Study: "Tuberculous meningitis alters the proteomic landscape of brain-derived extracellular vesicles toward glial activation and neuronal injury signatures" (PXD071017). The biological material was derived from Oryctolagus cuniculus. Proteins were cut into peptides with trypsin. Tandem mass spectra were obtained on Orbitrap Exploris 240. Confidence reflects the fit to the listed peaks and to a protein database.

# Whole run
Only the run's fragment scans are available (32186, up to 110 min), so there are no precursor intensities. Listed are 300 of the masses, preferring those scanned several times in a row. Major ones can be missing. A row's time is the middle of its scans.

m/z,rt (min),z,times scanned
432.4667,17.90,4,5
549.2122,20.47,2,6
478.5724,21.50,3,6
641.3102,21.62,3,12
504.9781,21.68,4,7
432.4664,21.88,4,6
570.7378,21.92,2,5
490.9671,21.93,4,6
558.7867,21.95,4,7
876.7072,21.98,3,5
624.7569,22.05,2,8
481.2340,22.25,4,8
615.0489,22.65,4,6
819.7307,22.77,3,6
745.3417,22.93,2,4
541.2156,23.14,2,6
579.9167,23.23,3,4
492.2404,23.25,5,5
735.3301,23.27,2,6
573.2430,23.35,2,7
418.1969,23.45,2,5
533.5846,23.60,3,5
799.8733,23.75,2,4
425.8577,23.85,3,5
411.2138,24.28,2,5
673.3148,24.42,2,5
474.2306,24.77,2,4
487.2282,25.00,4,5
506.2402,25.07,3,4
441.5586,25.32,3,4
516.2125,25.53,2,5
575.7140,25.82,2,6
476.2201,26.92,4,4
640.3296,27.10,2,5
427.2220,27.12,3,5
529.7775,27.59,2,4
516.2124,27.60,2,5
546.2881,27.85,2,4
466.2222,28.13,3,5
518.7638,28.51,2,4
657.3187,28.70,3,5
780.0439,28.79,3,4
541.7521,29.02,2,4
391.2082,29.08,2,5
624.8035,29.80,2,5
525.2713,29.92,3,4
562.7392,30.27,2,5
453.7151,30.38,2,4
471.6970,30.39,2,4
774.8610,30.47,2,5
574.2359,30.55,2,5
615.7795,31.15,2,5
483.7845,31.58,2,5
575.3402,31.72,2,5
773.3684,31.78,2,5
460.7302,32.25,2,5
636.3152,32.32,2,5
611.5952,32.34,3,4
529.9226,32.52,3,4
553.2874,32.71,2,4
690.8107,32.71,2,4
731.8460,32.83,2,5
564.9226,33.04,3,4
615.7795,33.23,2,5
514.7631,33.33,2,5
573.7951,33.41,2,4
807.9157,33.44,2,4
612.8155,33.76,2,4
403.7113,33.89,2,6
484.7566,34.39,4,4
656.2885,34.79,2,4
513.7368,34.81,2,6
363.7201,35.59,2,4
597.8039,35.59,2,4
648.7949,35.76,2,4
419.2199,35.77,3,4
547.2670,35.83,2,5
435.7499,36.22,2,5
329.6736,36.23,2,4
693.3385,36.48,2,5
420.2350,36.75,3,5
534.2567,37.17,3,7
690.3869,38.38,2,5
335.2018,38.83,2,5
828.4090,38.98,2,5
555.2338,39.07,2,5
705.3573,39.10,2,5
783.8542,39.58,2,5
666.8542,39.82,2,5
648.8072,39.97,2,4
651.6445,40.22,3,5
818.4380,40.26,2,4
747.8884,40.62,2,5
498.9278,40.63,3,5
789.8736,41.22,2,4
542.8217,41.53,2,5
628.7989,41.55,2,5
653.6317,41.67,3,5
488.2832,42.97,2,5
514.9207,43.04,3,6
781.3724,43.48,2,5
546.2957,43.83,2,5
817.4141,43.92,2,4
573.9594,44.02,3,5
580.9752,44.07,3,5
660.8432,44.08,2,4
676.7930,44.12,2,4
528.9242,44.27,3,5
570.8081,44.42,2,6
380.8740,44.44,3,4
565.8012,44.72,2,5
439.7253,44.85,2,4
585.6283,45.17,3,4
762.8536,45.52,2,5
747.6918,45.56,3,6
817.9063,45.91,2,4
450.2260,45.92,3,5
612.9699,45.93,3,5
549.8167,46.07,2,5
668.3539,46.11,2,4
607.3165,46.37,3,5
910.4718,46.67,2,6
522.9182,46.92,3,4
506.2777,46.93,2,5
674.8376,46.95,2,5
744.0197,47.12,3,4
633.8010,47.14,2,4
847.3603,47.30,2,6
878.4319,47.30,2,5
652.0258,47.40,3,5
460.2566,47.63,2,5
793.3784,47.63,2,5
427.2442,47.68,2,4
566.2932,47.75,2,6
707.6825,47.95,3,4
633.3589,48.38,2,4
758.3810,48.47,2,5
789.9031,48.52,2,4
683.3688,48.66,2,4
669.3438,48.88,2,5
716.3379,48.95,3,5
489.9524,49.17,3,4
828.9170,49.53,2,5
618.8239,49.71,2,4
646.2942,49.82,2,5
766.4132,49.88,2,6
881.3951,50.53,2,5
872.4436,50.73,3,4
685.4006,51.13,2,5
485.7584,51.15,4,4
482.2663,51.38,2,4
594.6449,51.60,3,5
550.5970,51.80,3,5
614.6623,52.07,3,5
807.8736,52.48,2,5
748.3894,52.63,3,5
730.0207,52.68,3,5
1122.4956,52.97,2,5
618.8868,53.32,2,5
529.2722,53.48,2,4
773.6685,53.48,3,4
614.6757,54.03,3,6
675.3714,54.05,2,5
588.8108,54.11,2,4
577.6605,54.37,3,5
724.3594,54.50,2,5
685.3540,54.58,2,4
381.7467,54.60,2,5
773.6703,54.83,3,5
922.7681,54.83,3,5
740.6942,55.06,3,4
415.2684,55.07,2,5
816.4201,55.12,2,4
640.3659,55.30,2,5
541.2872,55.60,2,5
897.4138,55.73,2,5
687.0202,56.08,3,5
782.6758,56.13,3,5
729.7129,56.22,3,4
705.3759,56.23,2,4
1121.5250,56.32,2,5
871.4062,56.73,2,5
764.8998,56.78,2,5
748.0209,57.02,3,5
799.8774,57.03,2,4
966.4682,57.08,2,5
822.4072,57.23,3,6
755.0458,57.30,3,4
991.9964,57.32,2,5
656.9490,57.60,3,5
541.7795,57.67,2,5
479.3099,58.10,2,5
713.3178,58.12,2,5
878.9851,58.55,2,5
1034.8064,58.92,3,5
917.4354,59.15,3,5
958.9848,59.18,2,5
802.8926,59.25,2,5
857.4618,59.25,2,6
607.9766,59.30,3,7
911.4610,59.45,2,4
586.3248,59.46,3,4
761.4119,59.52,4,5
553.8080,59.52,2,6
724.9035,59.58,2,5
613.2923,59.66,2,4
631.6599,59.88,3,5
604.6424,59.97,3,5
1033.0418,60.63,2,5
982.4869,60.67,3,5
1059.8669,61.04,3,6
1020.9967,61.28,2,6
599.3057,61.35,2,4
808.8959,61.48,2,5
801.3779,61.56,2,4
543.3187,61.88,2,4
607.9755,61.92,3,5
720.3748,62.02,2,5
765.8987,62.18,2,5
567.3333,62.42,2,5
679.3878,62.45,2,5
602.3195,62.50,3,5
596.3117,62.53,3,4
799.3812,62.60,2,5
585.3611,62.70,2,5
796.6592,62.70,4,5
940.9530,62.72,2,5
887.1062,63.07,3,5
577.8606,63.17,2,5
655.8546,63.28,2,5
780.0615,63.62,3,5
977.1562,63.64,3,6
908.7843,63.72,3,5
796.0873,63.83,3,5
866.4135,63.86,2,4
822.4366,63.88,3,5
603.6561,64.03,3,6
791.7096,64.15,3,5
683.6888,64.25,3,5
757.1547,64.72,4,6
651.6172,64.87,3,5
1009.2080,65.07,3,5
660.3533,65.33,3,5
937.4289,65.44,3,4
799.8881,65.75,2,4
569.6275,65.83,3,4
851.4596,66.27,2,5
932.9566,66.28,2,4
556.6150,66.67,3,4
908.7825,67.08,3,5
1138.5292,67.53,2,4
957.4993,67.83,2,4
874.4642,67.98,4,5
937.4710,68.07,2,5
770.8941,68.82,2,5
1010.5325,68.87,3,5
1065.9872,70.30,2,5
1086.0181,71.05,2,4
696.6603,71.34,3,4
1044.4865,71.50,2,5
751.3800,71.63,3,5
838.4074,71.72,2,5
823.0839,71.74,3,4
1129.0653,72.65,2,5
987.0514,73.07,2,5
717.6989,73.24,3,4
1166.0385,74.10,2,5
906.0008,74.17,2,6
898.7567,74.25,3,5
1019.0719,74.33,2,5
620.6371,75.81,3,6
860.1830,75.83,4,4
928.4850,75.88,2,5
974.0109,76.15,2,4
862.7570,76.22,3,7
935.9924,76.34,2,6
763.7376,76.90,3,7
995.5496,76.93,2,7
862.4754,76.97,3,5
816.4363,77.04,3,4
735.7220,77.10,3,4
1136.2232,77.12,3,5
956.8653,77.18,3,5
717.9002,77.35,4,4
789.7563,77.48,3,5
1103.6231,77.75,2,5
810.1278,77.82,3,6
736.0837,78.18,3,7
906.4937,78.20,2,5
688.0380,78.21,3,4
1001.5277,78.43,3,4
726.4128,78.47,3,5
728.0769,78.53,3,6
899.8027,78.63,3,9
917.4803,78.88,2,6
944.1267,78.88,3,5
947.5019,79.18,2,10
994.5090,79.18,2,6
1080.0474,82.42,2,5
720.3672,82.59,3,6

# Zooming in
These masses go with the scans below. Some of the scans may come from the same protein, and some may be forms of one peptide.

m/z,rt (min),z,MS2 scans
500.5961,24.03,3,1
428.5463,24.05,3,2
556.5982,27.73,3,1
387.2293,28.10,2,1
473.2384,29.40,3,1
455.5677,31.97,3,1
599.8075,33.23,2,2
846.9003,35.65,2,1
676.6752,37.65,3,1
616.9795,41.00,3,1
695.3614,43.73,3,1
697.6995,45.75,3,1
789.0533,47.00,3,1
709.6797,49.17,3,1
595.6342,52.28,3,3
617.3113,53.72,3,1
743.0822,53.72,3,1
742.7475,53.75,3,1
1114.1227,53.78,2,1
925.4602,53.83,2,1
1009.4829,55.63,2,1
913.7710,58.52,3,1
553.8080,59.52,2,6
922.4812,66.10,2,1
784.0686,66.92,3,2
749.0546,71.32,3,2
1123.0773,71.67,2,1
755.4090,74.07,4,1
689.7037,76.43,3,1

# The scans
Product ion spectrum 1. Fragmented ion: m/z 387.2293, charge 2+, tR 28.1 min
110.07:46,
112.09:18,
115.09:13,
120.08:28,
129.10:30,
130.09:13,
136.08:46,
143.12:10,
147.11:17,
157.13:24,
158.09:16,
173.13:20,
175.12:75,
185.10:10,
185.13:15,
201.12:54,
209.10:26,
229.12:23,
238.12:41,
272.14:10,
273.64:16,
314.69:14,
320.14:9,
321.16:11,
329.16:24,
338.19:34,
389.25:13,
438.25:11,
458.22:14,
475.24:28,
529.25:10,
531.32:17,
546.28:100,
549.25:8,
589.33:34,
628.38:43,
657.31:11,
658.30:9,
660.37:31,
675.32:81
Marked peaks:
m/z 175.12: y(1)
m/z 389.25: y(3)
m/z 589.33: y(5)
m/z 660.37: y(6)
m/z 185.13: b(2)
m/z 158.09: y(1)-NH3
m/z 157.13: a(2)
m/z 112.09: imm R-NH3
Candidate: LAAELTR
Estimated probability: 0.98
Close rivals: nothing close

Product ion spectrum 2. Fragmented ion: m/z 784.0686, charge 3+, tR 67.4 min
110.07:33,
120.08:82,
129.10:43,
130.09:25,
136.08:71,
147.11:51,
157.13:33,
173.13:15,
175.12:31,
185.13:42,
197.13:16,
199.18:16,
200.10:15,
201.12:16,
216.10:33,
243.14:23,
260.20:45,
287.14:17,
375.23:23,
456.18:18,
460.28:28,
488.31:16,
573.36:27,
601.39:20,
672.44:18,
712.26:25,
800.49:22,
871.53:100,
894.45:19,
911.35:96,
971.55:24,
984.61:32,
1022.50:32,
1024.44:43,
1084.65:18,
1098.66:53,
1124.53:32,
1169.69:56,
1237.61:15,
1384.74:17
Marked peaks:
m/z 147.11: y(1)
m/z 260.20: y(2)
m/z 375.23: y(3)
m/z 488.31: y(4)
m/z 601.39: y(5)
m/z 971.55: y(8)
m/z 1084.65: y(9)
m/z 712.26: b(7)
m/z 911.35: b(9)
m/z 456.18: b(9) 2+
m/z 1024.44: b(10)
m/z 129.10: y(1)-H2O
m/z 130.09: y(1)-NH3
m/z 110.07: imm H
Candidate: N[Deamidated]GGHETDAQILELNQQLLDLK
Estimated probability: 0.90
Close rivals: nothing close

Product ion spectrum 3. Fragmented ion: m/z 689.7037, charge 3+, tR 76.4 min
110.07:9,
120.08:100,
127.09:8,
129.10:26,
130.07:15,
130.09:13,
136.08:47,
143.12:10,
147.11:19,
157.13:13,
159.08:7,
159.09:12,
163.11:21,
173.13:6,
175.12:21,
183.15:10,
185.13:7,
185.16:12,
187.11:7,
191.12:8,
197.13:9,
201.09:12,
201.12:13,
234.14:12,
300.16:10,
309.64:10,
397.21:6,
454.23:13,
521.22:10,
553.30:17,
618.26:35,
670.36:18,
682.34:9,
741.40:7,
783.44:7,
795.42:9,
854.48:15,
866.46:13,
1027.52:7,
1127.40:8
Marked peaks:
m/z 147.11: y(1)
m/z 234.14: y(2)
m/z 397.21: y(3)
m/z 454.23: y(4)
m/z 553.30: y(5)
m/z 682.34: y(6)
m/z 795.42: y(7)
m/z 866.46: y(8)
m/z 670.36: b(6)
m/z 783.44: b(7)
m/z 854.48: b(8)
m/z 129.10: y(1)-H2O
m/z 130.09: y(1)-NH3
m/z 183.15: a(2)
m/z 157.13: int IA-CO
m/z 185.13: int IA
m/z 187.11: int VS
m/z 197.13: int PV
m/z 201.09: int AE
m/z 120.08: imm F
m/z 136.08: imm Y
Candidate: IPVSC[Carbamidomethyl]LIAFAEALEVGYSK
Estimated probability: 0.90
Close rivals: nothing close

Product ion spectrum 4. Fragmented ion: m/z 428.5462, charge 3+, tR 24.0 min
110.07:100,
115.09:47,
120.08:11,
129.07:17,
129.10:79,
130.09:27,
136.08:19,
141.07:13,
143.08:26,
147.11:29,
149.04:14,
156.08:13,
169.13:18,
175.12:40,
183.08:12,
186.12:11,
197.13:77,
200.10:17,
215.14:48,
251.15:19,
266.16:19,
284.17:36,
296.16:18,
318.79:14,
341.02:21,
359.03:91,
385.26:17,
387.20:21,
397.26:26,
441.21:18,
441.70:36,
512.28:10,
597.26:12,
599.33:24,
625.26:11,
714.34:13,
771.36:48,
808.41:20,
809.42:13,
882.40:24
Marked peaks:
m/z 147.11: y(1)
m/z 284.17: y(2)
m/z 397.26: y(3)
m/z 512.28: y(4)
m/z 714.34: y(6)
m/z 771.36: y(7)
m/z 129.10: y(1)-H2O
m/z 130.09: y(1)-NH3
m/z 266.16: y(2)-H2O
m/z 882.40: y(8)-NH3
m/z 441.21: y(8)-H2O 2+
m/z 441.70: y(8)-NH3 2+
m/z 296.16: b(3)-H2O
m/z 215.14: a(2)
m/z 115.09: int AA-CO
m/z 143.08: int AA
m/z 200.10: int AQ
m/z 251.15: int LH
m/z 110.07: imm H
Candidate: ELAAQGDSDLHK
Estimated probability: 0.99
Close rivals: nothing close

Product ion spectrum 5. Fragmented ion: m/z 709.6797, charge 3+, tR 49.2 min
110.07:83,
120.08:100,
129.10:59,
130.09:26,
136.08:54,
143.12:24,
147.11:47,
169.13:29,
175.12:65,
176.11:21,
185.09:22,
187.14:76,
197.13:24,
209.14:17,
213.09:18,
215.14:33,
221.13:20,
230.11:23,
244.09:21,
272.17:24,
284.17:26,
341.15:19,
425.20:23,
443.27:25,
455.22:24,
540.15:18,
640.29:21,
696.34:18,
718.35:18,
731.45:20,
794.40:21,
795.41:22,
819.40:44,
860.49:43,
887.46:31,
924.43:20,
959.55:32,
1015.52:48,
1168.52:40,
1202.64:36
Marked peaks:
m/z 147.11: y(1)
m/z 284.17: y(2)
m/z 718.35: y(6)
m/z 819.40: y(7)
m/z 1015.52: y(9)
m/z 129.10: y(1)-H2O
m/z 130.09: y(1)-NH3
m/z 425.20: b(4)-NH3
m/z 640.29: b(6)-H2O
m/z 455.22: int PLED
m/z 110.07: imm H
m/z 136.08: imm Y
Candidate: QAEIESPLEDPVTGDYVHK
Estimated probability: 0.90
Close rivals: nothing close
Probably co-isolated: TINEVETQILTR, charge 2, m/z 708.89; its peaks: y(1) 175.12, b(2) 215.14, y(6) 731.45, y(7) 860.49, y(8) 959.55, y(10) 1202.64

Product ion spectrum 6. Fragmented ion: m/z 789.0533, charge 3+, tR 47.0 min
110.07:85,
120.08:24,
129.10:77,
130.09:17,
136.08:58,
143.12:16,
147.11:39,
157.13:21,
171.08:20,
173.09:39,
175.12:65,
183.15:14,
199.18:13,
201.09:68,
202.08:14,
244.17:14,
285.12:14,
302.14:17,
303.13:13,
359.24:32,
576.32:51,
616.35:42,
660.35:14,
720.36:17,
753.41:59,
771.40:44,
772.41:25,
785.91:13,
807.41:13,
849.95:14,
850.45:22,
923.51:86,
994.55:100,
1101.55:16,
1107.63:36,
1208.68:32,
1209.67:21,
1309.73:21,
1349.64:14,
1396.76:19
Marked peaks:
m/z 175.12: y(1)
m/z 359.24: y(3)
m/z 616.35: y(6)
m/z 753.41: y(7)
m/z 923.51: y(9)
m/z 994.55: y(10)
m/z 1107.63: y(11)
m/z 1208.68: y(12)
m/z 1309.73: y(13)
m/z 1396.76: y(14)
m/z 785.91: y(16) 2+
m/z 849.95: y(18) 2+
m/z 201.09: b(2)
m/z 302.14: b(3)
m/z 173.09: a(2)
m/z 202.08: int SN
m/z 285.12: int TSN-H2O
m/z 303.13: int TSN
m/z 110.07: imm H
m/z 136.08: imm Y
m/z 850.45: y(18) 2+ isotope
Candidate: AETSNYGASSSTTIAGLHAADALR via the M+1 peak
Estimated probability: 0.95
Close rivals: nothing close

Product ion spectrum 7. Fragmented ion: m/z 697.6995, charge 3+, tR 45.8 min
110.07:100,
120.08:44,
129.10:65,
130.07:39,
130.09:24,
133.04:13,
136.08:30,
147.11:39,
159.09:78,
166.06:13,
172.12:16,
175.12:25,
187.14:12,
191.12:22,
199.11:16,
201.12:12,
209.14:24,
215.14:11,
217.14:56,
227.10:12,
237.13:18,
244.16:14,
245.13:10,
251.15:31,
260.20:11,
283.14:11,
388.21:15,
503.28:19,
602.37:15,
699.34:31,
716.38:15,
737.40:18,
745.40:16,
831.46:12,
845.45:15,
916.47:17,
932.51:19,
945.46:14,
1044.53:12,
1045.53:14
Marked peaks: no ion series assigned
Candidate: no confident match

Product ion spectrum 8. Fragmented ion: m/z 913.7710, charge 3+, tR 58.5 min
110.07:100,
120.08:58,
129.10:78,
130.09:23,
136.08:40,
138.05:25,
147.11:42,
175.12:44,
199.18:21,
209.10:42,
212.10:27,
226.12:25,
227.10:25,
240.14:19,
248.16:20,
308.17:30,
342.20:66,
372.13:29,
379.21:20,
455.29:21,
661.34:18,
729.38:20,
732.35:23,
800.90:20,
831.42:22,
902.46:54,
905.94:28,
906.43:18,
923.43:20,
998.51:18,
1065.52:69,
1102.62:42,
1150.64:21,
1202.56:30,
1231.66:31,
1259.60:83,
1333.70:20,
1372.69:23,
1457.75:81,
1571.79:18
Marked peaks: no ion series assigned
Candidate: none found

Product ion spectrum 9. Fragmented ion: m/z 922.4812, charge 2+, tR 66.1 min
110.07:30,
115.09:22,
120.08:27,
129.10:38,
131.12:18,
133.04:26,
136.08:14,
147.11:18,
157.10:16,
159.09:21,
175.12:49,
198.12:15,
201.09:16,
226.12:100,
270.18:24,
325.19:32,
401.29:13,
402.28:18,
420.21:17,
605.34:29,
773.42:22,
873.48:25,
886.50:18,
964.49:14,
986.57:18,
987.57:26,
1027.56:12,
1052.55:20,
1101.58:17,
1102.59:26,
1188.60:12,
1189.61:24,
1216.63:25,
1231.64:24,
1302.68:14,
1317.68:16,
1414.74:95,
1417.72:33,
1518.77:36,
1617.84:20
Marked peaks:
m/z 175.12: y(1)
m/z 401.29: y(3)
m/z 773.42: y(6)
m/z 886.50: y(7)
m/z 1216.63: y(10)
m/z 1317.68: y(11)
m/z 1414.74: y(12)
m/z 157.10: b(2)
m/z 270.18: b(3)
m/z 129.10: a(2)
m/z 133.04: imm C(cam)
Candidate: GVLC[Carbamidomethyl]PTGC[Carbamidomethyl]LLQEDLLR
Estimated probability: 0.90
Close rivals: nothing close

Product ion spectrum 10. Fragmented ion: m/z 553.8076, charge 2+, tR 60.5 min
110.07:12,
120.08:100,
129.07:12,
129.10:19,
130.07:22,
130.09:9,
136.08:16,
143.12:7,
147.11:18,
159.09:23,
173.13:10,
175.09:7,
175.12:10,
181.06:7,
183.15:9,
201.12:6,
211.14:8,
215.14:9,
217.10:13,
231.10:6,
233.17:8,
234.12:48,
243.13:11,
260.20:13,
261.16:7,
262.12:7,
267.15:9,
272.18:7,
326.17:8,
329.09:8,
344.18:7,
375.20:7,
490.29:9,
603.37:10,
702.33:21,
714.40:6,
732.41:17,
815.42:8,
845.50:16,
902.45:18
Marked peaks:
m/z 147.11: y(1)
m/z 260.20: y(2)
m/z 490.29: y(4)
m/z 603.37: y(5)
m/z 732.41: y(6)
m/z 845.50: y(7)
m/z 262.12: b(2)
m/z 375.20: b(3)
m/z 129.10: y(1)-H2O
m/z 130.09: y(1)-NH3
m/z 714.40: y(6)-H2O
m/z 234.12: a(2)
m/z 215.14: int LT
m/z 231.10: int TE
m/z 233.17: int FL-CO
m/z 243.13: int LE
m/z 261.16: int FL
m/z 326.17: int ELT-H2O
m/z 344.18: int ELT
m/z 120.08: imm F
Candidate: NFLELTELK
Estimated probability: 0.99
Close rivals: nothing close

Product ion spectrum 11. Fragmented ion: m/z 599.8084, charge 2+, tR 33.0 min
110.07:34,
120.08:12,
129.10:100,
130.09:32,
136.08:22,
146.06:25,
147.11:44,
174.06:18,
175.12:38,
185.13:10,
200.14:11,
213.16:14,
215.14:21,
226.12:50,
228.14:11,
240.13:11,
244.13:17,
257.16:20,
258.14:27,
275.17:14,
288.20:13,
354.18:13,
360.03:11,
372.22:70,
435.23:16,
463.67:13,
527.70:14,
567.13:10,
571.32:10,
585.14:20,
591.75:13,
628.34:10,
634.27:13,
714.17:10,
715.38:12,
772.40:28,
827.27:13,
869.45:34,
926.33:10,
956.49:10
Marked peaks:
m/z 175.12: y(1)
m/z 288.20: y(2)
m/z 571.32: y(5)
m/z 628.34: y(6)
m/z 715.38: y(7)
m/z 772.40: y(8)
m/z 869.45: y(9)
m/z 435.23: y(9) 2+
m/z 956.49: y(10)
m/z 215.14: a(2)
Candidate: ELSPGSGPGEIR
Estimated probability: 0.99
Close rivals: nothing close

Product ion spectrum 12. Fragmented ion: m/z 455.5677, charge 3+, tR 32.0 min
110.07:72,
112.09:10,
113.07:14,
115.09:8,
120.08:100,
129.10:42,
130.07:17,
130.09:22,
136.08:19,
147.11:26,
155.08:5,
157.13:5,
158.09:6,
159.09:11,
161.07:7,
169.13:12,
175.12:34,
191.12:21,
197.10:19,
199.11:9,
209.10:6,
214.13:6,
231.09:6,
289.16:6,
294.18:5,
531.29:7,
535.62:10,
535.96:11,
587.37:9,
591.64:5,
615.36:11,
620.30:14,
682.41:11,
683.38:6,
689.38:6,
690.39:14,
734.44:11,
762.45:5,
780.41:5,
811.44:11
Marked peaks:
m/z 147.11: y(1)
m/z 209.10: b(2)
m/z 129.10: y(1)-H2O
m/z 130.09: y(1)-NH3
m/z 110.07: imm H
m/z 120.08: imm F
Candidate: HALDFVHHFNK
Estimated probability: 0.60
Close rivals: nothing close

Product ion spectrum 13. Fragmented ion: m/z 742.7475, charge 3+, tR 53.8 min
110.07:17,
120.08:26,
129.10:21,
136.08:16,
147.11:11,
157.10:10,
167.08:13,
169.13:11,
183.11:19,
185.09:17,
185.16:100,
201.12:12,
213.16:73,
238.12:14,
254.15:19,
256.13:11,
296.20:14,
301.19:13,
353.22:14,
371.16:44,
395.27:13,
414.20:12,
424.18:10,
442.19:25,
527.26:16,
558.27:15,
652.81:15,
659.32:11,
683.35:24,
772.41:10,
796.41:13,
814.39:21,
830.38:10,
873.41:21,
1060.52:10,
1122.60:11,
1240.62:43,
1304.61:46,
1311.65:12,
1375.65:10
Marked peaks:
m/z 147.11: y(1)
m/z 301.19: y(3)
m/z 558.27: y(5)
m/z 659.32: y(6)
m/z 772.41: y(7)
m/z 1122.60: y(11)
m/z 296.20: b(3)
m/z 395.27: b(4)
m/z 129.10: y(1)-H2O
m/z 169.13: a(2)
Candidate: VPVVVQPSVGAAPGPVITPC[Carbamidomethyl]PGK
Estimated probability: 0.90
Close rivals: nothing close

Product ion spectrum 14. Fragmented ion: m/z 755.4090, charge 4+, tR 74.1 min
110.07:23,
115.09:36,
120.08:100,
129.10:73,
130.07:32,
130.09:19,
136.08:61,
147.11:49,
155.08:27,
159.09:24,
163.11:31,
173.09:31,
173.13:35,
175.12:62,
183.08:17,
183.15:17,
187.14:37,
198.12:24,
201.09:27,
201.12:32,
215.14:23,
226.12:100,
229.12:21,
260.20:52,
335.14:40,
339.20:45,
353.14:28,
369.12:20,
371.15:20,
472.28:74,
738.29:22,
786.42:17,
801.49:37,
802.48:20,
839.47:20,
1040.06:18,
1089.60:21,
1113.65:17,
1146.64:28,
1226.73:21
Marked peaks:
m/z 147.11: y(1)
m/z 260.20: y(2)
m/z 472.28: y(4)
m/z 1113.65: y(10)
m/z 1226.73: y(11)
m/z 1040.06: y(18) 2+
m/z 1089.60: y(19) 2+
m/z 839.47: y(22) 3+
m/z 201.09: b(2)
m/z 129.10: y(1)-H2O
m/z 130.09: y(1)-NH3
m/z 183.08: b(2)-H2O
m/z 371.15: b(4)-H2O
m/z 173.09: a(2)
m/z 339.20: int LPQ
m/z 110.07: imm H
Candidate: EATSLPQLVEMIVDHQIETGLLKPDLK via the M+1 peak
Estimated probability: 0.75
Close rivals: EATSLPQ[Deamidated]LVEMIVDHQIETGLLKPDLK [0.10]
A deamidated peptide is hard to tell from a heavier isotope of the unmodified one.

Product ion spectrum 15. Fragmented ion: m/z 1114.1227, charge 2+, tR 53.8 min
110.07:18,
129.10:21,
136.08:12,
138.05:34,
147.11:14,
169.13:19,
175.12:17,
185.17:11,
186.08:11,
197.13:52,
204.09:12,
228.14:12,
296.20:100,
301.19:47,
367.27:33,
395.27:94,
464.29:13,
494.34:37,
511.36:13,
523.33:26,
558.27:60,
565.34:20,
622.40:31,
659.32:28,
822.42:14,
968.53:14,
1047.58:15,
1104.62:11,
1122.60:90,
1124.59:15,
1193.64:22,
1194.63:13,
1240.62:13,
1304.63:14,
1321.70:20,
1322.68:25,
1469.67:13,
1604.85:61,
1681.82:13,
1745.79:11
Marked peaks:
m/z 147.11: y(1)
m/z 301.19: y(3)
m/z 558.27: y(5)
m/z 659.32: y(6)
m/z 968.53: y(9)
m/z 1122.60: y(11)
m/z 1193.64: y(12)
m/z 1321.70: y(14)
m/z 1604.85: y(17)
m/z 197.13: b(2)
m/z 296.20: b(3)
m/z 395.27: b(4)
m/z 494.34: b(5)
m/z 622.40: b(6)
m/z 129.10: y(1)-H2O
m/z 169.13: a(2)
m/z 367.27: a(4)
m/z 1104.62: precursor-H2O 2+
m/z 228.14: int VQ
m/z 464.29: int PGPVI
m/z 523.33: int PVVVQ
m/z 565.34: int PGPVIT
Candidate: VPVVVQPSVGAAPGPVITPC[Carbamidomethyl]PGK via the M+1 peak
Estimated probability: 0.99
Close rivals: nothing close

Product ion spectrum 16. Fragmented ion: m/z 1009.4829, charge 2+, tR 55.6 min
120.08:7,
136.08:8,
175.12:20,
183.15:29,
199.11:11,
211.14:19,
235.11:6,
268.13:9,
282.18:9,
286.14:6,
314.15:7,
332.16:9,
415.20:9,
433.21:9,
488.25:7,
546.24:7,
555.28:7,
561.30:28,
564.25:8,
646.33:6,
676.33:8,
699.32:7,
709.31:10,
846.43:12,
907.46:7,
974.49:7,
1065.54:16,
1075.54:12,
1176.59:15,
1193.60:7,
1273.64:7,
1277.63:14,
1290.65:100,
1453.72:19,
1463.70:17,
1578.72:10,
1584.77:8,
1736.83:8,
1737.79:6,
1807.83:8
Marked peaks: no ion series assigned
Candidate: unidentified
Seems to contain ions of: TPSFMYPQGTSSSQMVLR, charge 2, m/z 1008.98; its peaks: y(1) 175.12, b(2) 199.11, b(3) 286.14, b(4) 433.21, y(8) 907.46, y(10) 1065.54, y(11) 1193.60, y(12) 1290.65, y(13) 1453.72

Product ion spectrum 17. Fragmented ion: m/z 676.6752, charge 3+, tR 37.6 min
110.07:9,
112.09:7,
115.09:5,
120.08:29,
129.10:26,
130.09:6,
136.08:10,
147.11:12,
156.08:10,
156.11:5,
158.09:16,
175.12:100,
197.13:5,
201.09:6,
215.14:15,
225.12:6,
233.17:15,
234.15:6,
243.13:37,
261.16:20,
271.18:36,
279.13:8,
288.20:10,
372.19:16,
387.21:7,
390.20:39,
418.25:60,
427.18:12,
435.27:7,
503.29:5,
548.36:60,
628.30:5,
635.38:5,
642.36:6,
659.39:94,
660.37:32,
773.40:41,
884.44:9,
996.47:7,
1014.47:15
Marked peaks:
m/z 147.11: y(1)
m/z 234.15: y(2)
m/z 773.40: y(7)
m/z 387.21: y(7) 2+
m/z 1014.47: b(10)
m/z 129.10: y(1)-H2O
m/z 130.09: y(1)-NH3
m/z 884.44: y(8)-NH3
m/z 996.47: b(10)-H2O
Candidate: EEKPSVSGAEIQPAEEISK
Estimated probability: 0.60
Close rivals: nothing close

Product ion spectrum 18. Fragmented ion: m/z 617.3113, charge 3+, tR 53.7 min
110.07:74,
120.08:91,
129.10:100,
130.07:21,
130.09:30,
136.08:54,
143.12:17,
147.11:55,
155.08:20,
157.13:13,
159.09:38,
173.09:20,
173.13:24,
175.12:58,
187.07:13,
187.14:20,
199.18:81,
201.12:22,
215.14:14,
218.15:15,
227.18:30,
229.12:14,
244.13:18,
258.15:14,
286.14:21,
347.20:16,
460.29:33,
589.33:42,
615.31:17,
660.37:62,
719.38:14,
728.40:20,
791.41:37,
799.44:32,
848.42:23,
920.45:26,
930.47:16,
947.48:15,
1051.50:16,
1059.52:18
Marked peaks:
m/z 175.12: y(1)
m/z 347.20: y(3)
m/z 460.29: y(4)
m/z 589.33: y(5)
m/z 660.37: y(6)
m/z 791.41: y(7)
m/z 920.45: y(8)
m/z 1051.50: y(9)
m/z 244.13: b(4) 2+
m/z 615.31: b(5)
m/z 728.40: b(6)
m/z 799.44: b(7)
m/z 930.47: b(8)
m/z 1059.52: b(9)
Candidate: KTQEQLAMEMAELTAR
Estimated probability: 0.99
Close rivals: nothing close
Probably co-isolated: ADVVESWIGEK, charge 2, m/z 616.81; its peaks: y(1) 147.11, b(2) 187.07, b(3) 286.14, y(6) 719.38, y(7) 848.42, y(8) 947.48

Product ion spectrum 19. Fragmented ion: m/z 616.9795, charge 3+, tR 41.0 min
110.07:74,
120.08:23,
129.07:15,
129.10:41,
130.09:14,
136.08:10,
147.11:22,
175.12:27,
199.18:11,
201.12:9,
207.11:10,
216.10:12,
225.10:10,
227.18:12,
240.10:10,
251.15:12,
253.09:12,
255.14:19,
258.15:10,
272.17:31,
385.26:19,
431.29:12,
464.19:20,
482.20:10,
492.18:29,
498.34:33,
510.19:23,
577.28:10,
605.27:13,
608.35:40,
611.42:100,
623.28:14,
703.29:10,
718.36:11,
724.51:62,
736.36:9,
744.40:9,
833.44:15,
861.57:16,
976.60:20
Marked peaks:
m/z 147.11: y(1)
m/z 833.44: y(8)
m/z 703.29: b(6)
m/z 129.10: y(1)-H2O
m/z 130.09: y(1)-NH3
m/z 258.15: y(2)-NH3
Candidate: DKTDDQVTIDSALATQK
Estimated probability: 0.60
Close rivals: nothing close
Probably co-isolated: EQDHIIIIPR, charge 2, m/z 617.35; its peaks: y(1) 175.12, y(2) 272.17, y(3) 385.26, y(4) 498.34, b(4) 510.19, y(5) 611.42, b(5) 623.28, y(6) 724.51, b(6) 736.36, y(7) 861.57, y(8) 976.60

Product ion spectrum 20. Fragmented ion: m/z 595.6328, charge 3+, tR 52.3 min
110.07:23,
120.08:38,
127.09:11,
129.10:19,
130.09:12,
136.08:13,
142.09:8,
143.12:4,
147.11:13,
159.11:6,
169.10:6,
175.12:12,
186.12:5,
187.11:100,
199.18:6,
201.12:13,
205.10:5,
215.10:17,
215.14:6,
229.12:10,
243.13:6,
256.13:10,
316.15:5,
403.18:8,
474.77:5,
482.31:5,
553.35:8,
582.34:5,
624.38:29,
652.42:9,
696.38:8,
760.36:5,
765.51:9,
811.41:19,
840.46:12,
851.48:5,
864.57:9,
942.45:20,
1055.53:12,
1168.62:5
Marked peaks:
m/z 147.11: y(1)
m/z 256.13: y(5) 2+
m/z 942.45: y(8)
m/z 1055.53: y(9)
m/z 129.10: y(1)-H2O
m/z 130.09: y(1)-NH3
m/z 186.12: y(2)-H2O
m/z 187.11: y(2)-NH3
m/z 136.08: imm Y
Candidate: QAVMNSVLRQM[Oxidation]SYGGK
Estimated probability: 0.90
Close rivals: nothing close

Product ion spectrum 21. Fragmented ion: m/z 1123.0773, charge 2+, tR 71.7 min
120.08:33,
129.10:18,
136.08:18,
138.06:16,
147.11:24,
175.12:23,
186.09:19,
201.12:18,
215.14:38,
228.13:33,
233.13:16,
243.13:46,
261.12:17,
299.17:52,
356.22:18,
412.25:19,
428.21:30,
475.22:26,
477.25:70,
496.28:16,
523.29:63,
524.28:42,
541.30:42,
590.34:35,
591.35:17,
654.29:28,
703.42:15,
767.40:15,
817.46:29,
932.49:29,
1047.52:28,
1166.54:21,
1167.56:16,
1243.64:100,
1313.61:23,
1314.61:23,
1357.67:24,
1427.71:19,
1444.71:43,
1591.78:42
Marked peaks:
m/z 147.11: y(1)
m/z 477.25: y(4)
m/z 590.34: y(5)
m/z 703.42: y(6)
m/z 817.46: y(7)
m/z 932.49: y(8)
m/z 1047.52: y(9)
m/z 1243.64: y(11)
m/z 1357.67: y(12)
m/z 1444.71: y(13)
m/z 1591.78: y(14)
m/z 243.13: b(2)
m/z 356.22: b(3)
m/z 541.30: b(5)
m/z 129.10: y(1)-H2O
m/z 523.29: b(5)-H2O
m/z 215.14: a(2)
m/z 186.09: int NA
m/z 228.13: int LN
m/z 299.17: int LNA
m/z 412.25: int LLNA
m/z 120.08: imm F
Candidate: ELLNALFSNPVDDNLIC[Carbamidomethyl]AVK
Estimated probability: 0.99
Close rivals: nothing close

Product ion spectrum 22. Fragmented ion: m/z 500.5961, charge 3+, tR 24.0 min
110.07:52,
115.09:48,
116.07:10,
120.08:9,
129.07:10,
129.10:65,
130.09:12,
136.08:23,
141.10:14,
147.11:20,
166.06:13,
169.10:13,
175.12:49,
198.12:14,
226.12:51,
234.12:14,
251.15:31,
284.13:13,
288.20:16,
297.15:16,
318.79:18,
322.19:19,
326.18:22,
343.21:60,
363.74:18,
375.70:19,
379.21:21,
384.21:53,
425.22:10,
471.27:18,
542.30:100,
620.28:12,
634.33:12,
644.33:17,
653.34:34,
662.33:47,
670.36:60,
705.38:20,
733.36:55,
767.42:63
Marked peaks:
m/z 175.12: y(1)
m/z 343.21: y(3)
m/z 471.27: y(4)
m/z 542.30: y(5)
m/z 670.36: y(6)
m/z 767.42: y(7)
m/z 384.21: y(7) 2+
m/z 251.15: b(2)
m/z 322.19: b(3)
m/z 379.21: b(4)
m/z 662.33: b(7)
m/z 733.36: b(8)
m/z 326.18: y(3)-NH3
m/z 653.34: y(6)-NH3
m/z 375.70: y(7)-NH3 2+
m/z 634.33: a(7)
m/z 129.07: int AG
m/z 141.10: int AP-CO
m/z 169.10: int AP
m/z 198.12: int PQ-CO
m/z 226.12: int PQ
m/z 284.13: int GPE
m/z 297.15: int APQ
m/z 425.22: int PQAQ
m/z 110.07: imm H
Candidate: IHAGPEGAPQAQPAR
Estimated probability: 0.99
Close rivals: nothing close

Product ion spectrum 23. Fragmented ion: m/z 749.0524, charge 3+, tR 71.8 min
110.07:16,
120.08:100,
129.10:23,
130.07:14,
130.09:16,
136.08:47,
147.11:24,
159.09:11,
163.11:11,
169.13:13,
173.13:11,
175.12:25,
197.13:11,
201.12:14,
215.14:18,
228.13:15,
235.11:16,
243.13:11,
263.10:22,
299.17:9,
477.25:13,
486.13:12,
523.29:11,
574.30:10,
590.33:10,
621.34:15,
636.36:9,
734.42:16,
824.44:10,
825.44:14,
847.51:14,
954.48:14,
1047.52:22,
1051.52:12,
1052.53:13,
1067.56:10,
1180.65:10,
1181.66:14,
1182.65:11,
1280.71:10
Same neutral mass as scan 21, in a different charge state and at about the same time. The peaks in common include that scan's b(2), y(1), y(4), y(5) and y(9).
Marked peaks:
m/z 147.11: y(1)
m/z 477.25: y(4)
m/z 590.33: y(5)
m/z 1047.52: y(9)
m/z 243.13: b(2)
m/z 129.10: y(1)-H2O
m/z 130.09: y(1)-NH3
m/z 523.29: b(5)-H2O
m/z 215.14: a(2)
m/z 299.17: int LNA
m/z 120.08: imm F
Candidate: ELLNALFSNPVDDNLIC[Carbamidomethyl]AVK
Estimated probability: 0.90
Close rivals: nothing close

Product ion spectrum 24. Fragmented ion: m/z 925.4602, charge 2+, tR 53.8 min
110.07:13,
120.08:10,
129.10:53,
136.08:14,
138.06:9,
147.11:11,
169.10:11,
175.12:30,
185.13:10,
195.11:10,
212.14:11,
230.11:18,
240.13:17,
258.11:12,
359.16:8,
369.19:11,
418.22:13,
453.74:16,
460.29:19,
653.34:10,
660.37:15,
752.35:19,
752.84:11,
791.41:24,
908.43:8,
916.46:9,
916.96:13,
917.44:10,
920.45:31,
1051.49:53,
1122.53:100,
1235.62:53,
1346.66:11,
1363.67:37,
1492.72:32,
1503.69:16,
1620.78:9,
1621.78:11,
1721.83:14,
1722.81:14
Same neutral mass as scan 18, in a different charge state and at about the same time. Shared peaks include that scan's y(1), y(4), y(6), y(7), y(8) and y(9).
Marked peaks:
m/z 175.12: y(1)
m/z 460.29: y(4)
m/z 660.37: y(6)
m/z 791.41: y(7)
m/z 920.45: y(8)
m/z 1051.49: y(9)
m/z 1122.53: y(10)
m/z 1235.62: y(11)
m/z 1363.67: y(12)
m/z 1492.72: y(13)
m/z 1620.78: y(14)
m/z 1721.83: y(15)
m/z 1346.66: y(12)-NH3
m/z 212.14: b(2)-H2O
m/z 916.46: precursor-H2O 2+
m/z 916.96: precursor-NH3 2+
m/z 185.13: int LA
m/z 230.11: int TQ
m/z 258.11: int QE
m/z 359.16: int TQE
m/z 1621.78: y(14) isotope
Candidate: KTQEQLAMEMAELTAR
Estimated probability: 0.99
Close rivals: nothing close

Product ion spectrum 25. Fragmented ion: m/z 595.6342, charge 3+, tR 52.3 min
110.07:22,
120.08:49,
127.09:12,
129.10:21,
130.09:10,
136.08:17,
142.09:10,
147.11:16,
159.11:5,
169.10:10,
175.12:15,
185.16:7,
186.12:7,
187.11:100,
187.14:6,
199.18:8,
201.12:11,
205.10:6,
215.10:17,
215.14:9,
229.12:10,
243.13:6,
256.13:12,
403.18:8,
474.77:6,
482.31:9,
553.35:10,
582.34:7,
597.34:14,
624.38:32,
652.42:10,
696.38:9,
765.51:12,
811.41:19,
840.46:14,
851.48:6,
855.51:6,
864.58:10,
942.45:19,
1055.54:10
The same precursor as scan 20 and at about the same time. The peaks in common include scan 20's y(1), y(5) 2+, y(8) and y(9).
Marked peaks:
m/z 147.11: y(1)
m/z 256.13: y(5) 2+
m/z 942.45: y(8)
m/z 1055.54: y(9)
m/z 129.10: y(1)-H2O
m/z 130.09: y(1)-NH3
m/z 186.12: y(2)-H2O
m/z 187.11: y(2)-NH3
m/z 136.08: imm Y
Candidate: QAVMNSVLRQM[Oxidation]SYGGK
Estimated probability: 0.80
Close rivals: DVSSVELLMNNHQGIK via the M+1 peak [0.10]
Different peptides fit this precursor.

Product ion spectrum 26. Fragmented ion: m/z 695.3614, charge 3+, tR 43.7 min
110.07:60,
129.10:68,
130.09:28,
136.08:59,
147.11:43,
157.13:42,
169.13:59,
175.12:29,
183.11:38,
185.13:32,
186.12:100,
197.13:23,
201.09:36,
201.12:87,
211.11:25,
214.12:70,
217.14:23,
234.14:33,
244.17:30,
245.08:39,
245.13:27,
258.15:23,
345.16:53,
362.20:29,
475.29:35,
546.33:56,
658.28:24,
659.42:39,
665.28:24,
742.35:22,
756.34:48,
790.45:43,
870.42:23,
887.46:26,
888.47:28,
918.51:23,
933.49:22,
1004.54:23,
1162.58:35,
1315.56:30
Marked peaks:
m/z 147.11: y(1)
m/z 185.13: b(2)
m/z 129.10: y(1)-H2O
m/z 130.09: y(1)-NH3
m/z 258.15: y(2)-NH3
m/z 157.13: a(2)
m/z 110.07: imm H
Candidate: LAEAEMHVHHLEGLLEQK
Estimated probability: 0.60
Close rivals: nothing close
Probably co-isolated: EVDEQMLAIQSK, charge 2, m/z 695.85; its peaks: y(2) 234.14, y(3) 362.20, y(4) 475.29, y(5) 546.33, y(7) 790.45, y(8) 918.51, y(10) 1162.58

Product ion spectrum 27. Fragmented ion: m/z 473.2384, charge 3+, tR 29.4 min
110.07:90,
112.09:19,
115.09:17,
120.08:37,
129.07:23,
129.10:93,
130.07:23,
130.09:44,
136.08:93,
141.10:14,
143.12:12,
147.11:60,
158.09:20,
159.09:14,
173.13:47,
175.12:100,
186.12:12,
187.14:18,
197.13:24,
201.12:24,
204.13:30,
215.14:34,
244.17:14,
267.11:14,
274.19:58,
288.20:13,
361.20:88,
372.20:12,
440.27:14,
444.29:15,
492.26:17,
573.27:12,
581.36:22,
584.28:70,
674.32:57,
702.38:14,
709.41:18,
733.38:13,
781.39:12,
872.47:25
Marked peaks:
m/z 175.12: y(1)
m/z 274.19: y(2)
m/z 444.29: y(4)
m/z 581.36: y(5)
m/z 709.41: y(6)
m/z 872.47: y(7)
m/z 158.09: y(1)-NH3
m/z 492.26: y(8)-NH3 2+
m/z 110.07: imm H
m/z 112.09: imm R-NH3
m/z 136.08: imm Y
Candidate: GC[Carbamidomethyl]SLQYQHAVVR
Estimated probability: 0.99
Close rivals: nothing close

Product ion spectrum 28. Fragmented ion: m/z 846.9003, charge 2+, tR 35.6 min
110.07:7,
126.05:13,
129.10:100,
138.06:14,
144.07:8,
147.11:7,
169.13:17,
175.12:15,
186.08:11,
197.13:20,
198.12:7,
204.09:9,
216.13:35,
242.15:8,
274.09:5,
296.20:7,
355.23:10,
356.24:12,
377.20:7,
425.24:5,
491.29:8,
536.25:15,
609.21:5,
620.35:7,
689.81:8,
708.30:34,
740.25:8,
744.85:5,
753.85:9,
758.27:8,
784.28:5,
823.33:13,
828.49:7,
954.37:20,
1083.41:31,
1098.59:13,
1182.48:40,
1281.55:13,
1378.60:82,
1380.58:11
Marked peaks:
m/z 175.12: y(1)
m/z 536.25: y(4)
m/z 708.30: y(6)
m/z 823.33: y(7)
m/z 954.37: y(8)
m/z 1083.41: y(9)
m/z 1182.48: y(10)
m/z 1281.55: y(11)
m/z 1378.60: y(12)
m/z 689.81: y(12) 2+
m/z 753.85: y(13) 2+
m/z 744.85: y(13)-H2O 2+
m/z 169.13: int PV-CO
m/z 197.13: int PV
m/z 198.12: int SK-H2O
m/z 216.13: int SK
m/z 296.20: int PVV
m/z 425.24: int PVVE
Candidate: VSKPVVEMDGDEMTR
Estimated probability: 0.99
Close rivals: nothing close

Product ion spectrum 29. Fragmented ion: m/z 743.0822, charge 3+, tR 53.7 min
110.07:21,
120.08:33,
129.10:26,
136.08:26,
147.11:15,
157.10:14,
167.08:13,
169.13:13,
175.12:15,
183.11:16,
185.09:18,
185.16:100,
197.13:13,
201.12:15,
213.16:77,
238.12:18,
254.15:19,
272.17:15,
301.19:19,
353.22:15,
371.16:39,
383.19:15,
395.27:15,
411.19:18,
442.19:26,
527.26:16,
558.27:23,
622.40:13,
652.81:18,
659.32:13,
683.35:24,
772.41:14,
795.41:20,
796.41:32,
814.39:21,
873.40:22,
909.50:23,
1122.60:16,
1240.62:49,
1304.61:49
Marked peaks:
m/z 147.11: y(1)
m/z 301.19: y(3)
m/z 558.27: y(5)
m/z 659.32: y(6)
m/z 772.41: y(7)
m/z 1122.60: y(11)
m/z 197.13: b(2)
m/z 395.27: b(4)
m/z 622.40: b(6)
m/z 129.10: y(1)-H2O
m/z 169.13: a(2)
Candidate: VPVVVQPSVGAAPGPVITPC[Carbamidomethyl]PGK via the M+1 peak
Estimated probability: 0.90
Close rivals: nothing close

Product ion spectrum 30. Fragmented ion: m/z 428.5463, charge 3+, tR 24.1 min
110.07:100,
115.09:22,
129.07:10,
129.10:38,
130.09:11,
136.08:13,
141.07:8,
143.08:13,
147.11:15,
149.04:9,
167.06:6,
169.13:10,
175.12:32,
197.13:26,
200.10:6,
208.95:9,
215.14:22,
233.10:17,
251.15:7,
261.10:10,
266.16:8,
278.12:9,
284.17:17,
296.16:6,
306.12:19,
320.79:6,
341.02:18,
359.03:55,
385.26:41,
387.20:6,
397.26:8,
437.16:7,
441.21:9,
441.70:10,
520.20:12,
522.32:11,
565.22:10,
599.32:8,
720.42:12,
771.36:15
The same precursor as scan 4 and at about the same time. Recurring here: that scan's y(1), y(2), y(3) and y(7).
Marked peaks:
m/z 147.11: y(1)
m/z 284.17: y(2)
m/z 397.26: y(3)
m/z 599.32: y(5)
m/z 771.36: y(7)
m/z 129.10: y(1)-H2O
m/z 130.09: y(1)-NH3
m/z 266.16: y(2)-H2O
m/z 441.21: y(8)-H2O 2+
m/z 441.70: y(8)-NH3 2+
m/z 296.16: b(3)-H2O
m/z 215.14: a(2)
m/z 110.07: imm H
Candidate: ELAAQGDSDLHK
Estimated probability: 0.90
Close rivals: nothing close

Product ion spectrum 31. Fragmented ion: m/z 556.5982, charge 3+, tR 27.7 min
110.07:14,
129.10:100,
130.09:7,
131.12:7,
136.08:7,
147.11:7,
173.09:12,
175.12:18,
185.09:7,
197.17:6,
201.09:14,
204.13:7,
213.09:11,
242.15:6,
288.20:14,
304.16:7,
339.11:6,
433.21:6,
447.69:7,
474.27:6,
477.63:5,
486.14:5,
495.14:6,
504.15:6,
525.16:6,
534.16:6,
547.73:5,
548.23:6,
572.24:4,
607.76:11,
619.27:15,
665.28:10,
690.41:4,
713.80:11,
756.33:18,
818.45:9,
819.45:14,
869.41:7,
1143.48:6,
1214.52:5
Marked peaks:
m/z 175.12: y(1)
m/z 304.16: y(2)
m/z 433.21: y(3)
m/z 548.23: y(4)
m/z 619.27: y(5)
m/z 756.33: y(6)
m/z 869.41: y(7)
m/z 1143.48: y(10)
m/z 572.24: y(10) 2+
m/z 1214.52: y(11)
m/z 607.76: y(11) 2+
m/z 665.28: y(12) 2+
m/z 713.80: y(13) 2+
m/z 110.07: imm H
Candidate: KIPDAGGC[Carbamidomethyl]LHADEER
Estimated probability: 0.99
Close rivals: nothing close

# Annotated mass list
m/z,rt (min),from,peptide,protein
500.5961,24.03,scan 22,IHAGPEGAPQAQPAR,TMEM132B
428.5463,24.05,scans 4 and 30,ELAAQGDSDLHK,PDE1A
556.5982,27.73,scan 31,KIPDAGGC[Carbamidomethyl]LHADEER,FGB
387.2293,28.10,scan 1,LAAELTR,MPRIP
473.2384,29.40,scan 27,GC[Carbamidomethyl]SLQYQHAVVR,TMEM132B
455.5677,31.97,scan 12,HALDFVHHFNK (uncertain),"ASPA, if the peptide is right"
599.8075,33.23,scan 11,ELSPGSGPGEIR,EPB41L2
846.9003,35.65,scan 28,VSKPVVEMDGDEMTR,IDH2
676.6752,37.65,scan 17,EEKPSVSGAEIQPAEEISK (uncertain),"EPB41L2, if the peptide is right"
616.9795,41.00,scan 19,DKTDDQVTIDSALATQK (uncertain),"IDH2, if the peptide is right"
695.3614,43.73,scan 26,LAEAEMHVHHLEGLLEQK (uncertain),"a variant or close relative of ERC2, if the peptide is right"
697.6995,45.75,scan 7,unknown,-
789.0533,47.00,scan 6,AETSNYGASSSTTIAGLHAADALR via the M+1 peak,PDE1A
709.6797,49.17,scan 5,QAEIESPLEDPVTGDYVHK,ATP6V0A1
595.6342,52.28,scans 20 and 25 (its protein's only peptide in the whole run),QAVMNSVLRQM[Oxidation]SYGGK,RBM7 (rests on one peptide)
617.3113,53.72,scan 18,KTQEQLAMEMAELTAR,MSN
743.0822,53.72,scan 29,VPVVVQPSVGAAPGPVITPC[Carbamidomethyl]PGK via the M+1 peak,AHSG
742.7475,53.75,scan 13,VPVVVQPSVGAAPGPVITPC[Carbamidomethyl]PGK,AHSG
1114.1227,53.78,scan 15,VPVVVQPSVGAAPGPVITPC[Carbamidomethyl]PGK via the M+1 peak,AHSG
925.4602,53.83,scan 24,KTQEQLAMEMAELTAR,MSN
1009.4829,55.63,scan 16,unknown,-
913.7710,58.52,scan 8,unknown,-
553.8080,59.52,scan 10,NFLELTELK,ATP6V0A1
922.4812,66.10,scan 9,GVLC[Carbamidomethyl]PTGC[Carbamidomethyl]LLQEDLLR,FGB
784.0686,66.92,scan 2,N[Deamidated]GGHETDAQILELNQQLLDLK,MAPRE3
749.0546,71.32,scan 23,ELLNALFSNPVDDNLIC[Carbamidomethyl]AVK,PAIP1
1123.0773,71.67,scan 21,ELLNALFSNPVDDNLIC[Carbamidomethyl]AVK,PAIP1
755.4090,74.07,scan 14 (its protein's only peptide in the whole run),EATSLPQLVEMIVDHQIETGLLKPDLK via the M+1 peak (uncertain),SLC4A4 (rests on one peptide)
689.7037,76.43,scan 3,IPVSC[Carbamidomethyl]LIAFAEALEVGYSK,PDE1A

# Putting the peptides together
- Scans 3, 4, 6 and 30: 3 peptides of Phosphodiesterase (PDE1A, A0A5F9DQC0). These scans cover residues 238-256, 493-516 and 560-571 of its 588 residues.
- Scans 5 and 10: 2 peptides of V-type proton ATPase subunit a (ATP6V0A1, G1T8W7). These scans cover residues 121-129 and 199-217 of its 832 residues.
- Scans 9 and 31: 2 peptides of Fibrinogen beta chain (FGB, G1T0W8). These scans cover residues 89-119 of its 492 residues.
- Scans 22 and 27: 2 peptides of Transmembrane protein 132B (TMEM132B, A0A5F9CNF8). These scans cover residues 351-365 and 667-678 of its 1185 residues.